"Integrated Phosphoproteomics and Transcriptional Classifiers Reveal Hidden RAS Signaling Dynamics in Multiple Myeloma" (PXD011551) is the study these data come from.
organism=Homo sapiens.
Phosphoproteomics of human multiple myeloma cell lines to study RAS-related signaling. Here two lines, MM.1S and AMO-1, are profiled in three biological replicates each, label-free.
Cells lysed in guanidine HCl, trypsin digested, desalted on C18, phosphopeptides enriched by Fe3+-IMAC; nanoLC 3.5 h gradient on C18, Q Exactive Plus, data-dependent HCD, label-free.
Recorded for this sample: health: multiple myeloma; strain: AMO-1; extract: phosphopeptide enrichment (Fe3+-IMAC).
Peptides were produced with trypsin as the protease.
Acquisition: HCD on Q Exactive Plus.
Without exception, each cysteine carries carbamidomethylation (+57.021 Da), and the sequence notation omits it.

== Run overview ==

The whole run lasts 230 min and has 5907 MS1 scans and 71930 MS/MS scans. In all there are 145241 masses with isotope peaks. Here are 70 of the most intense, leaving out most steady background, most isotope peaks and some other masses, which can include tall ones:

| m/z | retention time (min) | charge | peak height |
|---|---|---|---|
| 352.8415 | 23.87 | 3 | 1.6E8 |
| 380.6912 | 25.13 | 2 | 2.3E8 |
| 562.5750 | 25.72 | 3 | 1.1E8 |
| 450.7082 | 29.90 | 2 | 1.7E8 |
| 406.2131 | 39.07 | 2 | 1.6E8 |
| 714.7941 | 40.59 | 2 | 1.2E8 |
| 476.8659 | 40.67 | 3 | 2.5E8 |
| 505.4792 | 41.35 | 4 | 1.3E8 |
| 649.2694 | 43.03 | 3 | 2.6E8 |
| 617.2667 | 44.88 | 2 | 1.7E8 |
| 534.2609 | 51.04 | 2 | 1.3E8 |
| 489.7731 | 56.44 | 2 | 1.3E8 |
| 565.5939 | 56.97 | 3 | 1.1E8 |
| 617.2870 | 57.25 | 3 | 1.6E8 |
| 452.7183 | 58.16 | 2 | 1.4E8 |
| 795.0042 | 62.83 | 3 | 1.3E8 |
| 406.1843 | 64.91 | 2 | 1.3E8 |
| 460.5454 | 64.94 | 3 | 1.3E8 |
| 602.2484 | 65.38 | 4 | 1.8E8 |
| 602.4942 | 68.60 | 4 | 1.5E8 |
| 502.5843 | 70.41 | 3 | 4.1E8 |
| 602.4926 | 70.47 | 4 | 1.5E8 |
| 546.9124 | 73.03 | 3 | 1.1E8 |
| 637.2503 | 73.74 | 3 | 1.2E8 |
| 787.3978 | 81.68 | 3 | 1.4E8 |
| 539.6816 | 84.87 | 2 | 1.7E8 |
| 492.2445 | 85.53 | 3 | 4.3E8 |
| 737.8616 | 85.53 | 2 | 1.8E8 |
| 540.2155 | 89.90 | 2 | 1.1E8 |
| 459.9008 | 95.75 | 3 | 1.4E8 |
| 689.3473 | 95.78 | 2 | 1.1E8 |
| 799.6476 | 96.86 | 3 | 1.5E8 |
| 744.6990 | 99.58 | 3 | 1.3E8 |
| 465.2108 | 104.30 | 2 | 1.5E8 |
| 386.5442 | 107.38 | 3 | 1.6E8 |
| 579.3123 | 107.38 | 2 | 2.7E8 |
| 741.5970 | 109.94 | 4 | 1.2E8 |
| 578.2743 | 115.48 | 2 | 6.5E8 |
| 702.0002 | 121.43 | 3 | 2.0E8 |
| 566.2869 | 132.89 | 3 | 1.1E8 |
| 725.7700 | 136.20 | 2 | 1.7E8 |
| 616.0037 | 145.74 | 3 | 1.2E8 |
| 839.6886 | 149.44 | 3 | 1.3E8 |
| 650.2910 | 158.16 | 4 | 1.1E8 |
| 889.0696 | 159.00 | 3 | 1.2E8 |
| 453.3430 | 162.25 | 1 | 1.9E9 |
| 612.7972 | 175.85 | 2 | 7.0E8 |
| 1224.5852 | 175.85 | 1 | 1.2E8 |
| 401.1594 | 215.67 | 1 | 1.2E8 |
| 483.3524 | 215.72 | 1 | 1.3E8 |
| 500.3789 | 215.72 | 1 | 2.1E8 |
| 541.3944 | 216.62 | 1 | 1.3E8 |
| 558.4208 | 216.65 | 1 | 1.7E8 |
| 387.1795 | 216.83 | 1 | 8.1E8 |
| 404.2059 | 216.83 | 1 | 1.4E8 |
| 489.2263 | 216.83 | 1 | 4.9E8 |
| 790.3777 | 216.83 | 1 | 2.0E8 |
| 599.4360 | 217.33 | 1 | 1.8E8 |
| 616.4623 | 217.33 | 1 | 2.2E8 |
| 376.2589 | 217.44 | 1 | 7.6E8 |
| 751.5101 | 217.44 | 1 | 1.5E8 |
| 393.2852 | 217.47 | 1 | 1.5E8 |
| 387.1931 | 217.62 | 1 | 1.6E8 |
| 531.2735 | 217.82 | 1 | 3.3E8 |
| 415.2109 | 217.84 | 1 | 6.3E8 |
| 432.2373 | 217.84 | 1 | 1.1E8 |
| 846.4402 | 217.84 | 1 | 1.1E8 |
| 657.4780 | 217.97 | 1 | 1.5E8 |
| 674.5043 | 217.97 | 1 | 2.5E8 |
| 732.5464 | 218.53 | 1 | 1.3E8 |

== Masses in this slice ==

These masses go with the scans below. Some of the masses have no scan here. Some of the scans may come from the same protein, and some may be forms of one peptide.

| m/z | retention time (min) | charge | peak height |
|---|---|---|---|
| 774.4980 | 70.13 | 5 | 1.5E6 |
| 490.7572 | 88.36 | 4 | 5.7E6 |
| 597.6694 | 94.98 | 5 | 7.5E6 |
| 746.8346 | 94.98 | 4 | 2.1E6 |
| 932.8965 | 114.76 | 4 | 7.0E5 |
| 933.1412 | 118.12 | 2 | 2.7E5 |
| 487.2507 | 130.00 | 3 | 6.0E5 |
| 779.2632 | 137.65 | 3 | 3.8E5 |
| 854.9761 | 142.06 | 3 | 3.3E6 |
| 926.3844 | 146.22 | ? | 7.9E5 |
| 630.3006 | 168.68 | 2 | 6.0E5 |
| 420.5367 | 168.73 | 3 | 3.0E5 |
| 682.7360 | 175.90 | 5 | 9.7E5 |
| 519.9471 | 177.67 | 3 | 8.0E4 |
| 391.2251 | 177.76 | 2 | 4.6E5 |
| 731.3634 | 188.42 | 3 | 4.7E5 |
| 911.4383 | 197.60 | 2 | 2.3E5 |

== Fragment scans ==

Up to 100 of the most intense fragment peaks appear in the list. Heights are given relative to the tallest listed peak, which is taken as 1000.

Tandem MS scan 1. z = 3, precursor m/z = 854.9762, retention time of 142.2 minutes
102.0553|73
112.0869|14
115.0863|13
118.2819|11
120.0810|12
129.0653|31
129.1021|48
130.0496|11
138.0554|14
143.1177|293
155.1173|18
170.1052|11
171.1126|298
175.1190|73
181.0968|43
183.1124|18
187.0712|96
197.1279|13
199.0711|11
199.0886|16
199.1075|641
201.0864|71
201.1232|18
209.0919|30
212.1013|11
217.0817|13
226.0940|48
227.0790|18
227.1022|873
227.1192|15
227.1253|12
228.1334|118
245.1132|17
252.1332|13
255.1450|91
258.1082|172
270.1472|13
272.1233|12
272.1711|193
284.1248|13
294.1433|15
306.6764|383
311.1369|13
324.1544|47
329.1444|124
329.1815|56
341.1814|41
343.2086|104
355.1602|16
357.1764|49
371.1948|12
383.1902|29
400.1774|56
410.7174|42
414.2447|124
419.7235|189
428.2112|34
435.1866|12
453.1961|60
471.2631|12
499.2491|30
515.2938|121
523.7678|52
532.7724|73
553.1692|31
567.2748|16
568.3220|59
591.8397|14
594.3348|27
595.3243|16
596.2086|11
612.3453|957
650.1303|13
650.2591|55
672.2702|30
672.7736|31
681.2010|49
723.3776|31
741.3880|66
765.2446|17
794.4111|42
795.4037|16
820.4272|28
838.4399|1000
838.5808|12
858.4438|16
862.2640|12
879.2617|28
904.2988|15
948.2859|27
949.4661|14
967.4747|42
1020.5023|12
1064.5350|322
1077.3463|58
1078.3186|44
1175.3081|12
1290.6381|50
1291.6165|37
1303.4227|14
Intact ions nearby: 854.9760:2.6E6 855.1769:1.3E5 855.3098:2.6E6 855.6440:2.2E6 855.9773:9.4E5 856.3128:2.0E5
Proposed peptide: no confident match

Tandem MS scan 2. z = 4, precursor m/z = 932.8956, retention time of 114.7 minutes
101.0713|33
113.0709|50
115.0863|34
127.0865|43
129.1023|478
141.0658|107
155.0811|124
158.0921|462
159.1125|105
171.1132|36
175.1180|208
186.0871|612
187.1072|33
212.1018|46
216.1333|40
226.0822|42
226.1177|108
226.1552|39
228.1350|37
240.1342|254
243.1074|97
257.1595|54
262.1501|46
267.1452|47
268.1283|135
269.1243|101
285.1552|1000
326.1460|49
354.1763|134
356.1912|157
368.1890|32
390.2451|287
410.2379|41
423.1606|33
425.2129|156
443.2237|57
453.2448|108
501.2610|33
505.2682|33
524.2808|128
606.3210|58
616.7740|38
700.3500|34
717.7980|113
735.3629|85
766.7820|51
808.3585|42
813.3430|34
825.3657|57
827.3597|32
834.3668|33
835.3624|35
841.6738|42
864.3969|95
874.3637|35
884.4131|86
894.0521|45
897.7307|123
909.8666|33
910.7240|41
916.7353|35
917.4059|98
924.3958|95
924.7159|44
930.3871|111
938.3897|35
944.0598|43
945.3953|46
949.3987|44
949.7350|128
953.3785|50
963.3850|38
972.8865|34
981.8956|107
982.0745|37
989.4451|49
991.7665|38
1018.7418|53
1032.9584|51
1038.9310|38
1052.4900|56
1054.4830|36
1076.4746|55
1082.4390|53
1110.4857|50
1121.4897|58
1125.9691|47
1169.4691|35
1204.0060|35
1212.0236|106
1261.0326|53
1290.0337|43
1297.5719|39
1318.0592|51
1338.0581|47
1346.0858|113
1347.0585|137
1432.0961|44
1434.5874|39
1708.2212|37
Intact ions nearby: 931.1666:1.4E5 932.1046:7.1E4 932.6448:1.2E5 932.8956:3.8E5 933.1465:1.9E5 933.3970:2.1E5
Proposed peptide: NAVASVQNGPGGGPSSSSIGSASKS[Phospho]DES[Phospho]STEETDKSR picked at isotope +1
P(correct): 0.60
Competing matches: NAVASVQNGPGGGPSSSSIGSAS[Phospho]KSDES[Phospho]STEETDKSR picked at isotope +1, probability 0.15; NAVASVQNGPGGGPSSSSIGSASKS[Phospho]DESS[Phospho]TEETDKSR picked at isotope +1, probability 0.05
The fragments leave the site open.
From: THO complex subunit 2 (THOC2, Q8NI27), if the peptide is right
Labelled peaks for the leading candidate:
* 285.1552 = b3
* 186.0871 = b2
* 158.0921 = a2
* 390.2451 = y3
* 175.1180 = y1
* 356.1912 = b4
* 425.2129 = b5-H2O
* 268.1283 = b3-NH3
* 524.2808 = b6-H2O
* 155.0811 = internal GP
* 981.8956 = y18-H3PO4++
* 159.1125 = internal SV-CO
* 269.1243 = internal NGP
* 243.1074 = internal QN
* 864.3969 = y7
* 735.3629 = y6
* 606.3210 = y5
* 1121.4897 = y10-H3PO4
* 443.2237 = b5
* 1052.4900 = y9
* 257.1595 = a3
* 1261.0326 = y24-H3PO4++
* 1318.0592 = y26-H3PO4++
* 766.7820 = y13-H3PO4++
* 953.3785 = y17-H3PO4++
* 326.1460 = internal NGPG
* 267.1452 = b3-H2O
* 212.1018 = internal GPG
* 262.1501 = y2
* 127.0865 = internal GP-CO
* 216.1333 = internal SK
* 982.0745 = y29+++
* 228.1350 = internal VQ
* 171.1132 = internal AV
* 874.3637 = y15-H3PO4++
* 505.2682 = y4
* 187.1072 = internal SV
* 909.8666 = y16-H3PO4++
* 101.0713 = Imm-Q
* 368.1890 = y6++

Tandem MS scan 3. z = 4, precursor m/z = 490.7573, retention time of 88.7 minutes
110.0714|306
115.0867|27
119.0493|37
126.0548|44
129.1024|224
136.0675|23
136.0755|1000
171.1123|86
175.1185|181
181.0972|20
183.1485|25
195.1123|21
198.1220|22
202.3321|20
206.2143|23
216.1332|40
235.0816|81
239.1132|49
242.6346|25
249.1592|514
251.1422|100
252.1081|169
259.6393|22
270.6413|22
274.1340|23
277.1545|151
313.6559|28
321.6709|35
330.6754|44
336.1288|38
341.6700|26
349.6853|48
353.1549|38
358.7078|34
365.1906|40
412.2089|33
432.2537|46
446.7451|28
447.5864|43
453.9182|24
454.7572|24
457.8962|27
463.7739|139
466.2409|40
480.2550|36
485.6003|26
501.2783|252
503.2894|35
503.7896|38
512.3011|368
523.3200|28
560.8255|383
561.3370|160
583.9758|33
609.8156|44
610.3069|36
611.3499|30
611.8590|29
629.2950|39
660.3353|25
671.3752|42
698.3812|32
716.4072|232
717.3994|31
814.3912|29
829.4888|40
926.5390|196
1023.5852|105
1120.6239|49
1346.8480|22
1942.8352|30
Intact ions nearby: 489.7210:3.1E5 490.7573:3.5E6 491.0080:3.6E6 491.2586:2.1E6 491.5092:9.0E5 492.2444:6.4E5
Proposed peptide: LYINHTPPPLSKS[Phospho]KER
P(correct): 0.98
From: THO complex subunit 2 (THOC2, Q8NI27)
Labelled peaks:
* 136.0755 = Imm-Y
* 249.1592 = a2
* 560.8255 = y10-H3PO4++
* 512.3011 = y9-H3PO4++
* 110.0714 = Imm-H
* 501.2783 = y4-H3PO4
* 716.4072 = y6-H3PO4
* 926.5390 = y8-H3PO4
* 175.1185 = y1
* 252.1081 = internal NH
* 277.1545 = b2
* 463.7739 = y8-H3PO4++
* 1023.5852 = y9-H3PO4
* 251.1422 = y4-H3PO4++
* 239.1132 = internal HT
* 432.2537 = y3
* 609.8156 = y10++
* 216.1332 = internal SK
* 466.2409 = internal INHT
* 365.1906 = internal INH
* 829.4888 = y7-H3PO4
* 353.1549 = internal NHT
* 358.7078 = y6-H3PO4++
* 611.3499 = y11-H3PO4++
* 814.3912 = y6
* 523.3200 = internal PPLSK
* 660.3353 = y11++
* 198.1220 = internal SK-H2O
* 195.1123 = internal PP

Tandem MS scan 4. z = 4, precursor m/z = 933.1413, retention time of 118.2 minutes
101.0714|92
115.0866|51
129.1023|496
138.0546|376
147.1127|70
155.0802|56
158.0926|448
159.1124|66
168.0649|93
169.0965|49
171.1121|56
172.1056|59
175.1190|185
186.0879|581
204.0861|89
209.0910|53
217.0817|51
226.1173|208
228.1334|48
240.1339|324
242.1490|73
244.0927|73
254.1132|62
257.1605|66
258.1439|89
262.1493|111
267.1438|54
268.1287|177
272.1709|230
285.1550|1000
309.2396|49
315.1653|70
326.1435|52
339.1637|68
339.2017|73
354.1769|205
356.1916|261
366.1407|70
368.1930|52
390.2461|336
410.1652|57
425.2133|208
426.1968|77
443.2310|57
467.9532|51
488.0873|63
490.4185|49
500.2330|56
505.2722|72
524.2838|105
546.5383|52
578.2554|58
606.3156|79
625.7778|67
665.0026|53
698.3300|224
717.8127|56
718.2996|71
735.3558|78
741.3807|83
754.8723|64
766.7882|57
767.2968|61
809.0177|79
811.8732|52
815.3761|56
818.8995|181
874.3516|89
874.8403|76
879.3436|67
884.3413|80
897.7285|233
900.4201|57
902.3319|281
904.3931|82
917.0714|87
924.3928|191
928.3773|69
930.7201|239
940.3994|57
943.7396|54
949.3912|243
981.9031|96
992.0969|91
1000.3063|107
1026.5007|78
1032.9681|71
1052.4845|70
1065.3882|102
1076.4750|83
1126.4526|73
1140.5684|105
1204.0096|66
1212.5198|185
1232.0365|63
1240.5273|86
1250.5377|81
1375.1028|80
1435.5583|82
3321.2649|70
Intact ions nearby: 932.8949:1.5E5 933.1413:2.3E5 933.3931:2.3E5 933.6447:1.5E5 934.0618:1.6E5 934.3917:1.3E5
Proposed peptide: NAVASVQNGPGGGPSSSSIGSASKS[Phospho]DES[Phospho]STEETDKSR picked at isotope +2
P(correct): 0.75
Competing matches: NAVASVQNGPGGGPSSSSIGSAS[Phospho]KSDES[Phospho]STEETDKSR picked at isotope +2, probability 0.05
The fragments leave the site open.
From: THO complex subunit 2 (THOC2, Q8NI27)
Labelled peaks for the leading candidate:
* 285.1550 = b3
* 186.0879 = b2
* 158.0926 = a2
* 390.2461 = y3
* 240.1339 = internal VAS-H2O
* 356.1916 = b4
* 930.7201 = y27+++
* 425.2133 = b5-H2O
* 175.1190 = y1
* 1212.5198 = y23-H3PO4++
* 268.1287 = b3-NH3
* 262.1493 = y2
* 524.2838 = b6-H2O
* 981.9031 = y18-H3PO4++
* 101.0714 = Imm-Q
* 258.1439 = internal VAS
* 874.3516 = y15-H3PO4++
* 1435.5583 = y28-NH3++
* 1250.5377 = y11-H3PO4
* 606.3156 = y5
* 735.3558 = y6
* 426.1968 = b5-NH3
* 242.1490 = internal AVA
* 505.2722 = y4
* 3321.2649 = b34-NH3
* 1052.4845 = y9
* 315.1653 = internal SVQ
* 928.3773 = precursor-NH3++++
* 339.1637 = b4-NH3
* 625.7778 = y11-H3PO4++
* 257.1605 = a3
* 767.2968 = y13-H3PO4++ 13C
* 766.7882 = y13-H3PO4++
* 443.2310 = b5
* 155.0802 = internal GP
* 171.1121 = internal AV
* 267.1438 = b3-H2O
* 326.1435 = internal NGPG
* 217.0817 = internal TD
* 169.0965 = y4+++
* 228.1334 = internal VQ

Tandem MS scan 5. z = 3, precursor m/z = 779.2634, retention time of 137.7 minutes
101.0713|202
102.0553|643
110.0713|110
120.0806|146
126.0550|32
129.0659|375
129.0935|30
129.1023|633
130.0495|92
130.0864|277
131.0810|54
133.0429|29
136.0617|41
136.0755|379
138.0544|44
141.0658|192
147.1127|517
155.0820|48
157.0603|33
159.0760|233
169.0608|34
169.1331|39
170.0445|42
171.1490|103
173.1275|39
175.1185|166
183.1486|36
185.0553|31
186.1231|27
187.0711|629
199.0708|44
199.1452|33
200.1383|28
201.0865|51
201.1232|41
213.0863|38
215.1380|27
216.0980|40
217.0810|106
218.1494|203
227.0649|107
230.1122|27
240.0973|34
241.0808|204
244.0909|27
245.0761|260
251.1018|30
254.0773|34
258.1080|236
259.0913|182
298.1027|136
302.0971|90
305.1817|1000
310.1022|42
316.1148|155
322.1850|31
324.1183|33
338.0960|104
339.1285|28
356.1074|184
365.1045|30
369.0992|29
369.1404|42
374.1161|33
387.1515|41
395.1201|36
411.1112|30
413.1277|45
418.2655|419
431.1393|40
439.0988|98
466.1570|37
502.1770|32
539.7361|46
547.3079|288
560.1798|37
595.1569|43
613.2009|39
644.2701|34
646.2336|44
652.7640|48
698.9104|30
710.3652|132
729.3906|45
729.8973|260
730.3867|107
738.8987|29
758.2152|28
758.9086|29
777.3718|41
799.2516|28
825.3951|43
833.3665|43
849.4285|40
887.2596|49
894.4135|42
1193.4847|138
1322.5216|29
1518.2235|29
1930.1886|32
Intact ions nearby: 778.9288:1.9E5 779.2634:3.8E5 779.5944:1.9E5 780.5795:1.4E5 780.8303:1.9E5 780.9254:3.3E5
Proposed peptide: AGEEDEGEEDS[Phospho]DS[Phospho]DYEISAK picked at isotope +1
P(correct): 0.99
From: NBAS subunit of NRZ tethering complex (NBAS, A2RRP1)
Labelled peaks:
* 305.1817 = y3
* 102.0553 = Imm-E
* 129.1023 = y1-H2O
* 147.1127 = y1
* 418.2655 = y4
* 136.0755 = Imm-Y
* 129.0659 = b2
* 547.3079 = y5
* 130.0864 = y1-NH3
* 258.1080 = b3
* 218.1494 = y2
* 101.0713 = a2
* 356.1074 = internal EED-H2O
* 316.1148 = internal GEE
* 298.1027 = internal GEE-H2O
* 710.3652 = y6
* 302.0971 = internal DEG
* 646.2336 = y11-H3PO4++
* 825.3951 = y7
* 894.4135 = y8-H3PO4
* 369.1404 = b4-H2O
* 387.1515 = b4
* 201.1232 = y2-NH3
* 431.1393 = internal GEED
* 240.0973 = b3-H2O
* 374.1161 = internal EED
* 502.1770 = b5
* 200.1383 = y2-H2O
* 230.1122 = a3

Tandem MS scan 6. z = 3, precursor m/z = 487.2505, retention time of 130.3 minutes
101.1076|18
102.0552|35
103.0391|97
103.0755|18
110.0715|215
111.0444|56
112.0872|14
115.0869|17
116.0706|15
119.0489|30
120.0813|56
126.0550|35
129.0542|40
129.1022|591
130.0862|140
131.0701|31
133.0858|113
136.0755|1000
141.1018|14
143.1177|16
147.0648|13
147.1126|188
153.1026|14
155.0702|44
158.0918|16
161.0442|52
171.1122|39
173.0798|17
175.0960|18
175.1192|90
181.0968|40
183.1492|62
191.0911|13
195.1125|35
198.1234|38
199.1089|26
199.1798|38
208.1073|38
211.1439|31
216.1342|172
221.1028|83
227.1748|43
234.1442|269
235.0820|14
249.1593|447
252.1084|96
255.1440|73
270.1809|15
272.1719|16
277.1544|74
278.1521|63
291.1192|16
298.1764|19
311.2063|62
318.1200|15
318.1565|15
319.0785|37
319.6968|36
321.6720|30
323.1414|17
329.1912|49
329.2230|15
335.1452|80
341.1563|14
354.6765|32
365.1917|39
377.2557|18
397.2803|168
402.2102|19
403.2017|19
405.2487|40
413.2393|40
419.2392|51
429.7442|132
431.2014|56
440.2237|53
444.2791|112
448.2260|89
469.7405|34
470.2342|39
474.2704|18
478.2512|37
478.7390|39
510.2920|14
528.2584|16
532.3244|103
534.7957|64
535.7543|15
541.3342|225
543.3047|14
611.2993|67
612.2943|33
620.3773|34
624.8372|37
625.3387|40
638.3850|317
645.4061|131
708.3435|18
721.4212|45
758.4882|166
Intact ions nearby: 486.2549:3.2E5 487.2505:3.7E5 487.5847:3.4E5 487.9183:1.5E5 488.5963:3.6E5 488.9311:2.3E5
Proposed peptide: LYINHT[Phospho]PPPLSK
P(correct): 0.99
From: THO complex subunit 2 (THOC2, Q8NI27)
Labelled peaks:
* 136.0755 = Imm-Y
* 129.1022 = y1-H2O
* 249.1593 = a2
* 638.3850 = y6
* 234.1442 = y2
* 541.3342 = y5
* 110.0715 = Imm-H
* 147.1126 = y1
* 216.1342 = y2-H2O
* 130.0862 = y1-NH3
* 429.7442 = y8-H3PO4++
* 444.2791 = y4
* 252.1084 = internal NH
* 277.1544 = b2
* 183.1492 = internal PL-CO
* 721.4212 = y7-H3PO4
* 625.3387 = y11-H3PO4++ 13C
* 405.2487 = internal PPPL
* 365.1917 = internal INH
* 319.0785 = internal HT[Phospho]
* 624.8372 = y11-H3PO4++
* 319.6968 = y6++
* 195.1125 = internal PP
* 620.3773 = y6-H2O
* 211.1439 = internal PL
* 298.1764 = internal PLS
* 101.1076 = Imm-K
* 528.2584 = internal YINH
* 535.7543 = y9++
* 543.3047 = y10-H3PO4++

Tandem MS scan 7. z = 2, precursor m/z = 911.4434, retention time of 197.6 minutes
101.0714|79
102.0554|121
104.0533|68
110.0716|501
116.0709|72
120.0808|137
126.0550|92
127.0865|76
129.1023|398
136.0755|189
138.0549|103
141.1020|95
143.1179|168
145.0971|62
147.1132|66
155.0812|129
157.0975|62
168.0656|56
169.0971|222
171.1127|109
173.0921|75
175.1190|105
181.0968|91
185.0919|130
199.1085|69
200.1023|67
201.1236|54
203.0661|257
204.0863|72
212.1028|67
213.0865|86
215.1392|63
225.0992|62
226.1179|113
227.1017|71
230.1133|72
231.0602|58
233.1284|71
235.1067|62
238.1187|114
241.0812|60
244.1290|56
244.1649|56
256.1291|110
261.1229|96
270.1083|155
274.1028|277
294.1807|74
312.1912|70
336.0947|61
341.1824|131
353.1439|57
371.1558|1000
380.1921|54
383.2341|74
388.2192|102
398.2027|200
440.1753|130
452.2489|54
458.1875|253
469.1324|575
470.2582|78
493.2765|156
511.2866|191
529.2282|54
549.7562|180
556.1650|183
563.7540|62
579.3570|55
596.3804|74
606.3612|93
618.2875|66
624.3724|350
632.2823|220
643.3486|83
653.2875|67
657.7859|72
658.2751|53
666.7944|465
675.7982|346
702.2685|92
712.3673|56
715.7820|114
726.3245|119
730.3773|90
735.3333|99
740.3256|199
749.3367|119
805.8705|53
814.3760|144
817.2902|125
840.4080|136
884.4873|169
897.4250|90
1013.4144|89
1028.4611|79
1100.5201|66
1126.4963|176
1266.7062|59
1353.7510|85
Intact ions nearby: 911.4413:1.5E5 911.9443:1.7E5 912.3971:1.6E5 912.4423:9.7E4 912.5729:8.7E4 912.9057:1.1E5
Proposed peptide: GPDKLLPYPTLASPAS[Phospho]D
P(correct): 0.90
From: TCF3 fusion partner (TFPT, P0C1Z6)
Labelled peaks:
* 371.1558 = y4-H3PO4
* 469.1324 = y4
* 624.3724 = b6
* 274.1028 = y3-H3PO4
* 203.0661 = y2-H3PO4
* 458.1875 = y5-H3PO4
* 398.2027 = b4
* 511.2866 = b5
* 136.0755 = Imm-Y
* 556.1650 = y5
* 884.4873 = b8
* 493.2765 = b5-H2O
* 270.1083 = b3
* 840.4080 = y9-H3PO4
* 341.1824 = internal PDK
* 155.0812 = b2
* 238.1187 = internal ASP-H2O
* 256.1291 = internal ASP
* 606.3612 = b6-H2O
* 1353.7510 = b13
* 643.3486 = internal PYPTLA
* 470.2582 = internal PTLAS
* 127.0865 = a2
* 596.3804 = a6
* 294.1807 = internal PTL-H2O
* 312.1912 = internal PTL
* 1100.5201 = y11-H3PO4
* 336.0947 = internal PAS[Phospho]
* 1266.7062 = b12
* 380.1921 = b4-H2O
* 529.2282 = y6-H3PO4

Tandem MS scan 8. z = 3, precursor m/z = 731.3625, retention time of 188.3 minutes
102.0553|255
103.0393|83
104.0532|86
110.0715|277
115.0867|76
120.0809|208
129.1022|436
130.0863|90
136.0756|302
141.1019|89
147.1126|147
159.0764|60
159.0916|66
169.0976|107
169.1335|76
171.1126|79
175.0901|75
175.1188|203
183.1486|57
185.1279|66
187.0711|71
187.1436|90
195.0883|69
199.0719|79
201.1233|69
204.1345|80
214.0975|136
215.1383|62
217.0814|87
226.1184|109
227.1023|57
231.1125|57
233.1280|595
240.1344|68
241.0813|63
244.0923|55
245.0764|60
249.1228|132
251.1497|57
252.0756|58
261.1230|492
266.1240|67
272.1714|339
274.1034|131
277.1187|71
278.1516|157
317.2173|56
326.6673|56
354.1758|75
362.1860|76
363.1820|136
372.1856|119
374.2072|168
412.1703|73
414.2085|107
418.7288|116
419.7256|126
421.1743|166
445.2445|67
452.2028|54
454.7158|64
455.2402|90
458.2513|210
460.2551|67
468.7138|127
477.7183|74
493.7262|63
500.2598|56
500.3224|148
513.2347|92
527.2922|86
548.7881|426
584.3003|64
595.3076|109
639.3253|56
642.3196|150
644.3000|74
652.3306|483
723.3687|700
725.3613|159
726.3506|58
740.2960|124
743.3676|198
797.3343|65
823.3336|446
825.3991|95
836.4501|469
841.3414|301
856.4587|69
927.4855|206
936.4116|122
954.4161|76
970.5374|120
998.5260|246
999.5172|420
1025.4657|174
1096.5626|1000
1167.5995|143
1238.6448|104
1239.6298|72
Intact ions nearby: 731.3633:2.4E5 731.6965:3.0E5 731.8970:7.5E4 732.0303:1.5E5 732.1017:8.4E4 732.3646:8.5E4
Proposed peptide: RTSS[Phospho]LDTLAAPYLAGHWPR
P(correct): 0.45
Competing matches: RTS[Phospho]SLDTLAAPYLAGHWPR, probability 0.35; RT[Phospho]SSLDTLAAPYLAGHWPR, probability 0.20
The fragments leave the site open.
From: Protein FAM117B (FAM117B, Q6P1L5)
Labelled peaks for the leading candidate:
* 1096.5626 = y9
* 723.3687 = y6
* 233.1280 = internal PY-CO
* 261.1230 = internal PY
* 652.3306 = y5
* 836.4501 = y7
* 823.3336 = b7-H2O
* 548.7881 = y9++
* 999.5172 = y8
* 272.1714 = y2
* 136.0756 = Imm-Y
* 841.3414 = b7
* 110.0715 = Imm-H
* 998.5260 = b10-H3PO4
* 458.2513 = y3
* 927.4855 = b9-H3PO4
* 175.1188 = y1
* 743.3676 = b7-H3PO4
* 1025.4657 = b9
* 374.2072 = internal PYL
* 421.1743 = b7++
* 725.3613 = precursor-H2O+++
* 642.3196 = b6-H3PO4
* 1167.5995 = y10
* 468.7138 = b8-H2O++
* 740.2960 = b6
* 936.4116 = b8-H2O
* 372.1856 = b7-H3PO4++
* 418.7288 = y7++
* 595.3076 = y4
* 169.0976 = internal AP
* 414.2085 = b4-H3PO4
* 1238.6448 = y11
* 513.2347 = b9++
* 187.1436 = internal TL-CO
* 141.1019 = internal AP-CO
* 217.0814 = internal DT
* 527.2922 = b5-H3PO4
* 199.0719 = internal DT-H2O
* 362.1860 = y6++
* 954.4161 = b8
* 477.7183 = b8++
* 412.1703 = b7-H2O++
* 195.0883 = internal GH
* 856.4587 = b8-H3PO4
* 240.1344 = internal AAP
* 266.1240 = internal AGH
* 445.2445 = internal APYL
* 185.1279 = internal LA
* 159.0916 = Imm-W
* 584.3003 = y10++
* 215.1383 = internal TL
* 726.3506 = b13-H2O++
* 500.2598 = y8++
* 639.3253 = internal PYLAGH
* 326.6673 = y5++
* 452.2028 = internal AGHW

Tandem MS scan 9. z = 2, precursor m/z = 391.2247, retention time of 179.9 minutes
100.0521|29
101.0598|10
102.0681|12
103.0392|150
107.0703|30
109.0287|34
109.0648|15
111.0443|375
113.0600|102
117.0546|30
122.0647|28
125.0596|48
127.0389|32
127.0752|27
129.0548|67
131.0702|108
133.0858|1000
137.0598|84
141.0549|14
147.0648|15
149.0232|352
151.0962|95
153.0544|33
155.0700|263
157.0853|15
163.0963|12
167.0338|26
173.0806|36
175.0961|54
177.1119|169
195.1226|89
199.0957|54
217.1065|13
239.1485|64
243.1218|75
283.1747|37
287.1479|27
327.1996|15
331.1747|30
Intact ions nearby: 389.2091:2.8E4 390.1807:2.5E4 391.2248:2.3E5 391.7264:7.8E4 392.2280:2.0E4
Proposed peptide: none found

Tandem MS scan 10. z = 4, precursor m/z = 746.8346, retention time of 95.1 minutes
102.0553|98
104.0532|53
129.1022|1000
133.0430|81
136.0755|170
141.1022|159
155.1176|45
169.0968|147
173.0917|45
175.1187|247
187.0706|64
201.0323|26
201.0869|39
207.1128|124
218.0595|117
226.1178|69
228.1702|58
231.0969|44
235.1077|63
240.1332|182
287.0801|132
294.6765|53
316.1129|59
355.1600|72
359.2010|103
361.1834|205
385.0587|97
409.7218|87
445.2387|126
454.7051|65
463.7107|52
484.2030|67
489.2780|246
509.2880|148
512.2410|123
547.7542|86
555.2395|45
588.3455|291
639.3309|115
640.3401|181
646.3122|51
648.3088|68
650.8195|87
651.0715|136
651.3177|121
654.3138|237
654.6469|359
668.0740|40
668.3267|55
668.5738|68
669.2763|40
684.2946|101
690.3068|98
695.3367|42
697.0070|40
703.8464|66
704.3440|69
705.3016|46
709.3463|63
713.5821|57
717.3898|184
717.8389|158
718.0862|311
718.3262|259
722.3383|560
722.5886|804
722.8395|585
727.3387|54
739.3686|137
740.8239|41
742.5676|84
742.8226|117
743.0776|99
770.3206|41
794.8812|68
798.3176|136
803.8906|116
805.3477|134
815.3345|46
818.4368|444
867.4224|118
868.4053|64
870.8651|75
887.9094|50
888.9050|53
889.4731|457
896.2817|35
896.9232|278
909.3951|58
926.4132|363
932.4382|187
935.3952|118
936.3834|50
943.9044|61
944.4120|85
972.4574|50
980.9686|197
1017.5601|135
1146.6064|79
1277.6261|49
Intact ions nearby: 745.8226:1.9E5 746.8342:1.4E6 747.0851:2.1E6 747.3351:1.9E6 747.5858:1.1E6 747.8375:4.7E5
Proposed peptide: KTT[Phospho]FFGGNSISM[Oxidation]IDY[Phospho]LIWPWFER
P(correct): 0.35
Competing matches: KT[Phospho]TFFGGNSISM[Oxidation]IDY[Phospho]LIWPWFER, probability 0.25; KTTFFGGNS[Phospho]ISM[Oxidation]IDY[Phospho]LIWPWFER, probability 0.10
The fragments leave the site open.
From: Glutathione S-transferase omega-1 (GSTO1, P78417), if the peptide is right
Labelled peaks for the leading candidate:
* 722.5886 = precursor-H3PO4++++ 13C
* 722.8395 = precursor-H3PO4++++ 13C2
* 722.3383 = precursor-H3PO4++++
* 926.4132 = y13++
* 175.1187 = y1
* 361.1834 = b7-H3PO4++
* 136.0755 = Imm-Y
* 742.8226 = precursor-NH3++++ 13C
* 684.2946 = b12++
* 743.0776 = precursor-NH3++++ 13C2
* 102.0553 = Imm-E
* 742.5676 = precursor-NH3++++
* 1146.6064 = y8
* 870.8651 = b15-H3PO4++
* 226.1178 = y3++
* 104.0532 = Imm-M
* 705.3016 = b5
* 740.8239 = b13++

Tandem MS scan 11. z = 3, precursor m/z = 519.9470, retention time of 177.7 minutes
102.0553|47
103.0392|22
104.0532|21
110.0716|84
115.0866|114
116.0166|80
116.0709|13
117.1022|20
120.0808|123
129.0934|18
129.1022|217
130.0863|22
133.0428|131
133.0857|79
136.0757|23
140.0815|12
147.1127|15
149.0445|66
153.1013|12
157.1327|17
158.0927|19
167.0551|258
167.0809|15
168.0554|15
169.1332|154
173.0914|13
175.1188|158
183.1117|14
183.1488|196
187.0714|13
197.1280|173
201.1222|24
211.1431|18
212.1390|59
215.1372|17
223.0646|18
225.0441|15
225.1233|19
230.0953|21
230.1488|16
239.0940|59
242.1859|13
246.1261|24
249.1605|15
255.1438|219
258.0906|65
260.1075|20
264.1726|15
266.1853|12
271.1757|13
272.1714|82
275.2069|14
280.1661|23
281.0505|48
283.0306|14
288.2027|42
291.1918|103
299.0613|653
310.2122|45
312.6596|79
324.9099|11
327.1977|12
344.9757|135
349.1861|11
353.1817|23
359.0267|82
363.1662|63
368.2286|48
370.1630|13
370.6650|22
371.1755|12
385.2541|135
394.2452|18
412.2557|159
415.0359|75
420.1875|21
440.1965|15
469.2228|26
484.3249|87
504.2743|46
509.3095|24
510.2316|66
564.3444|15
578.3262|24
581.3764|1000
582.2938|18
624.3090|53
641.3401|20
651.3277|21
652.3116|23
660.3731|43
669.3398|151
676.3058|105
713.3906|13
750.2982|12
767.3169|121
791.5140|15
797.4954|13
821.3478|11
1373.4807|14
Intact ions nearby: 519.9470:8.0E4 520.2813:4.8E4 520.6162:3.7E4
Proposed peptide: KTS[Phospho]LPCPLPVLPR
P(correct): 0.90
Competing matches: KT[Phospho]SLPCPLPVLPR, probability 0.05
The fragments leave the site open.
From: Leukemia NUP98 fusion partner 1 (LNP1, A1A4G5)
Labelled peaks for the leading candidate:
* 581.3764 = y5
* 255.1438 = y2-NH3
* 412.2557 = b4-H3PO4
* 175.1188 = y1
* 669.3398 = b6-H3PO4
* 385.2541 = y3
* 133.0428 = Imm-C(cam)
* 767.3169 = b6
* 291.1918 = y5++
* 484.3249 = y4
* 272.1714 = y2
* 510.2316 = b4
* 212.1390 = b2-H2O
* 368.2286 = y3-NH3
* 310.2122 = internal LPV
* 509.3095 = b5-H3PO4
* 158.0927 = y1-NH3
* 230.1488 = b2
* 791.5140 = y7
* 564.3444 = y5-NH3
* 371.1755 = internal LPC

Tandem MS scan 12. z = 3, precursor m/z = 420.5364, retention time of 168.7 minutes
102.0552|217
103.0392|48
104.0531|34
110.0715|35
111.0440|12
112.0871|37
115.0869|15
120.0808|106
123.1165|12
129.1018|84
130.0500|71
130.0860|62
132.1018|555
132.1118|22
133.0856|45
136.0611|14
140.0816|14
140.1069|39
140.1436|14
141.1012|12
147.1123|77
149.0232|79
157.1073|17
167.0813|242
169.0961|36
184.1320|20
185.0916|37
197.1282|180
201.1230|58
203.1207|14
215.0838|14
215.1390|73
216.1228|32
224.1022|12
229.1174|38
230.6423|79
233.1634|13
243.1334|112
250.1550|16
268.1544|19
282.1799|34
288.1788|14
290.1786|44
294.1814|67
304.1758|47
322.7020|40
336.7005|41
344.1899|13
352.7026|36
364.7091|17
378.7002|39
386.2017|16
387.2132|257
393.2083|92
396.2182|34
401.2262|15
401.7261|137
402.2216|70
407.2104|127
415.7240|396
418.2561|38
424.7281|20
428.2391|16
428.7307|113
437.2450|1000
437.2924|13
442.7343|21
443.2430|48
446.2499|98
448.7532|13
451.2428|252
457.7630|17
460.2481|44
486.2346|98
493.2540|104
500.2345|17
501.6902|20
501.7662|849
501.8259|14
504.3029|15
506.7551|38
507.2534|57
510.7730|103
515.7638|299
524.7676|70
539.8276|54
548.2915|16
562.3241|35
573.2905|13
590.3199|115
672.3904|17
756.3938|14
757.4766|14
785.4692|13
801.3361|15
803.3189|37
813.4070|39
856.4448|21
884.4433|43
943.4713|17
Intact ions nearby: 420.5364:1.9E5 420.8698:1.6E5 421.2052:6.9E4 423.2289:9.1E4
Proposed peptide: RFRFPS[Phospho]GAEL
P(correct): 0.99
From: Transmembrane channel-like protein 8 (TMC8, Q8IU68)
Labelled peaks:
* 132.1018 = y1
* 415.7240 = b7-H3PO4++
* 515.7638 = b9-H3PO4++
* 387.2132 = b6-H3PO4++
* 451.2428 = b8-H3PO4++
* 102.0552 = Imm-E
* 590.3199 = b4-NH3
* 243.1334 = y2-H2O
* 120.0808 = Imm-F
* 230.6423 = b3++
* 304.1758 = b2
* 112.0871 = Imm-R-NH3
* 352.7026 = b5++
* 500.2345 = b8++
* 401.2262 = internal RFP
* 344.1899 = b5-NH3++

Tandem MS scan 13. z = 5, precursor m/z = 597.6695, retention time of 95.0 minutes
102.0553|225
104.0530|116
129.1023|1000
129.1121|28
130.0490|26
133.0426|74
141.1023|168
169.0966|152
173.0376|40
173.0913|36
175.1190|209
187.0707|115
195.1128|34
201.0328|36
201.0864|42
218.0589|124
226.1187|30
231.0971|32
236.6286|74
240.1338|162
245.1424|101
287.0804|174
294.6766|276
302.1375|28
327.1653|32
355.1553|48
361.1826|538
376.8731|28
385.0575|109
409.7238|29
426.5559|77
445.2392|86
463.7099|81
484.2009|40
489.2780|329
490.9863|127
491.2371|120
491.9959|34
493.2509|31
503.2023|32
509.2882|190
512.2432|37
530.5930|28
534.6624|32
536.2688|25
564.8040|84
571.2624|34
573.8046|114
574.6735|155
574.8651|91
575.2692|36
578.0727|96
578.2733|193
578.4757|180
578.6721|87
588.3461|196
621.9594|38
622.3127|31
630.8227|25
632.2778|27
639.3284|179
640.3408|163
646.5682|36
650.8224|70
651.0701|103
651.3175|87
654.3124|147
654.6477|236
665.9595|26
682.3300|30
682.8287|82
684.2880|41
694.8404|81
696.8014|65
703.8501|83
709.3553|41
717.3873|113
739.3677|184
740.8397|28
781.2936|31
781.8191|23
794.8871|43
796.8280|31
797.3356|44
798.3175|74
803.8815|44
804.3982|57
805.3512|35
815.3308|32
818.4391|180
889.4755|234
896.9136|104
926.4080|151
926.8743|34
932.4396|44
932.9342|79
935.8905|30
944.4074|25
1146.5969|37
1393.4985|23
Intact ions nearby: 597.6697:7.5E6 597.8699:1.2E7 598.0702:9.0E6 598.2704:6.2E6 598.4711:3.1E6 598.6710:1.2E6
Proposed peptide: KTTFFGGNS[Phospho]ISM[Oxidation]IDY[Phospho]LIWPWFER
P(correct): 0.45
Competing matches: KTT[Phospho]FFGGNSISM[Oxidation]IDY[Phospho]LIWPWFER, probability 0.10; KTTFFGGNS[Phospho]IS[Phospho]M[Oxidation]IDYLIWPWFER, probability 0.10; KT[Phospho]TFFGGNSISM[Oxidation]IDY[Phospho]LIWPWFER, probability 0.05
The fragments leave the site open.
From: Glutathione S-transferase omega-1 (GSTO1, P78417), if the peptide is right
Labelled peaks for the leading candidate:
* 361.1826 = b7-H2O++
* 102.0553 = Imm-E
* 175.1190 = y1
* 578.2733 = precursor-H3PO4^5 13C
* 739.3677 = b7
* 578.4757 = precursor-H3PO4^5 13C2
* 926.4080 = y13++
* 104.0530 = Imm-M
* 573.8046 = y8++
* 578.0727 = precursor-H3PO4^5
* 578.6721 = precursor-H3PO4^5 13C3
* 564.8040 = y8-H2O++
* 684.2880 = b12++
* 1146.5969 = y8
* 226.1187 = y3++
* 129.1121 = Imm-R
* 740.8397 = b13++

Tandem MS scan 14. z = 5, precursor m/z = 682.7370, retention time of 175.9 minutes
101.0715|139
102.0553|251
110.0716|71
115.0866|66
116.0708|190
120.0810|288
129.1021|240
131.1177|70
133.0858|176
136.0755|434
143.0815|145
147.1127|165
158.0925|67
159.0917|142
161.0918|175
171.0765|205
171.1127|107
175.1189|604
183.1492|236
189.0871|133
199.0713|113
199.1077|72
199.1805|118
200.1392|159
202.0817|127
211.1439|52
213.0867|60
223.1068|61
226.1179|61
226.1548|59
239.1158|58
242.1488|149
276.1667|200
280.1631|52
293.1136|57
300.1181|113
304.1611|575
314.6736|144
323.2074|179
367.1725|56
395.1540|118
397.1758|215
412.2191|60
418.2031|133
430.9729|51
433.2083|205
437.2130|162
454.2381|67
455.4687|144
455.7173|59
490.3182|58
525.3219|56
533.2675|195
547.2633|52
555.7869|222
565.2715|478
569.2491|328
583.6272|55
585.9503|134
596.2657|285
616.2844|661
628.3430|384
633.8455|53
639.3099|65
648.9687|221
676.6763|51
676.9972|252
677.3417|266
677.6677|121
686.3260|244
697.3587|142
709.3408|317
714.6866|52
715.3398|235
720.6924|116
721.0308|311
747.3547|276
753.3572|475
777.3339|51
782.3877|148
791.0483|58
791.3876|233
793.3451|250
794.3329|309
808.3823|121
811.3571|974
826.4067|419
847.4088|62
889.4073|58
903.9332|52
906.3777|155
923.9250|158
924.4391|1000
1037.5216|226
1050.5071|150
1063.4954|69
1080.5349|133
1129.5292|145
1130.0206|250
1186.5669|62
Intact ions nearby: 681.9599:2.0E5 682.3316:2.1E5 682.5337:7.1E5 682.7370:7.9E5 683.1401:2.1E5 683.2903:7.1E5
Proposed peptide: TPTHQPPKPGS[Phospho]PGRPACPLSNLLLQSYEER picked at isotope +2
P(correct): 0.70
Competing matches: TPTHQPPKPGS[Phospho]PGRPACPLSN[Deamidated]LLLQSYEER picked at isotope +1, probability 0.25
The extra dalton could be deamidation or an isotope peak.
From: Coiled-coil domain-containing protein 97 (CCDC97, Q96F63)
Labelled peaks for the leading candidate:
* 924.4391 = y7
* 811.3571 = y6
* 616.2844 = b17+++
* 175.1189 = y1
* 304.1611 = y2
* 565.2715 = b5
* 753.3572 = b21+++
* 136.0755 = Imm-Y
* 794.3329 = y6-NH3
* 596.2657 = y4
* 102.0553 = Imm-E
* 793.3451 = y6-H2O
* 686.3260 = b19+++
* 183.1492 = internal PL-CO
* 715.3398 = b20+++
* 791.3876 = b22+++ 13C
* 1037.5216 = y8
* 555.7869 = b11-H3PO4++
* 397.1758 = y6-H2O++
* 323.2074 = internal PPK
* 437.2130 = b4
* 923.9250 = b17++
* 242.1488 = internal LQ
* 1129.5292 = b21++
* 101.0715 = Imm-Q
* 1080.5349 = b21-H3PO4++
* 202.0817 = internal SN
* 808.3823 = b15++
* 171.1127 = a2
* 199.1077 = b2
* 110.0716 = Imm-H
* 1063.4954 = b20-H2O++
* 158.0925 = y1-NH3
* 226.1179 = internal QP
* 412.2191 = internal PLSN
* 226.1548 = internal PK
* 791.0483 = b22+++
* 293.1136 = internal YE
* 367.1725 = internal THQ
* 211.1439 = internal PL
* 547.2633 = b5-H2O

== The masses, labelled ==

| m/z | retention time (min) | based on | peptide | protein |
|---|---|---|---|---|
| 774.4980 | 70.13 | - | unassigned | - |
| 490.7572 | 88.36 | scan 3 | LYINHTPPPLSKS[Phospho]KER | THOC2 |
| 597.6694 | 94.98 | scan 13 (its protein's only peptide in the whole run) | KTTFFGGNS[Phospho]ISM[Oxidation]IDY[Phospho]LIWPWFER (only a guess) | GSTO1, if the peptide is right (rests on one peptide) |
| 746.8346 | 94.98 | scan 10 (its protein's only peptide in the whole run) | KTT[Phospho]FFGGNSISM[Oxidation]IDY[Phospho]LIWPWFER (only a guess) | GSTO1, if the peptide is right (rests on one peptide) |
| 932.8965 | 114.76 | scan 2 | NAVASVQNGPGGGPSSSSIGSASKS[Phospho]DES[Phospho]STEETDKSR picked at isotope +1 (uncertain) | THOC2, if the peptide is right |
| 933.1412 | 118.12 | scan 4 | NAVASVQNGPGGGPSSSSIGSASKS[Phospho]DES[Phospho]STEETDKSR picked at isotope +2 (site uncertain) | THOC2 |
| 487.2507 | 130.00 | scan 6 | LYINHT[Phospho]PPPLSK | THOC2 |
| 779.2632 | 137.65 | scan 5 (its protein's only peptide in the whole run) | AGEEDEGEEDS[Phospho]DS[Phospho]DYEISAK picked at isotope +1 | NBAS (rests on one peptide) |
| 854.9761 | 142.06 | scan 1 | unassigned | - |
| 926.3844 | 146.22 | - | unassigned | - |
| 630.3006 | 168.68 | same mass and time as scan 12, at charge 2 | RFRFPS[Phospho]GAEL | TMC8 |
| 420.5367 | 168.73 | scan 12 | RFRFPS[Phospho]GAEL | TMC8 |
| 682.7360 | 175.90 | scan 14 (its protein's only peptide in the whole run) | TPTHQPPKPGS[Phospho]PGRPACPLSNLLLQSYEER picked at isotope +2 (uncertain) | CCDC97 (rests on one peptide) |
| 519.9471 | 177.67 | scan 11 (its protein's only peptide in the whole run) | KTS[Phospho]LPCPLPVLPR (site uncertain) | LNP1 (rests on one peptide) |
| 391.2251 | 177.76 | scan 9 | unassigned | - |
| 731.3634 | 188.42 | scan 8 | RTSS[Phospho]LDTLAAPYLAGHWPR (site uncertain) | FAM117B |
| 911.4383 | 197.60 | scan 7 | GPDKLLPYPTLASPAS[Phospho]D | TFPT |

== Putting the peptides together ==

- Scans 3, 4 and 6: 3 peptides of THO complex subunit 2 (THOC2, Q8NI27). These scans cover residues 1195-1231 and 1438-1453 of its 1593 residues. Scan 2 may belong here too.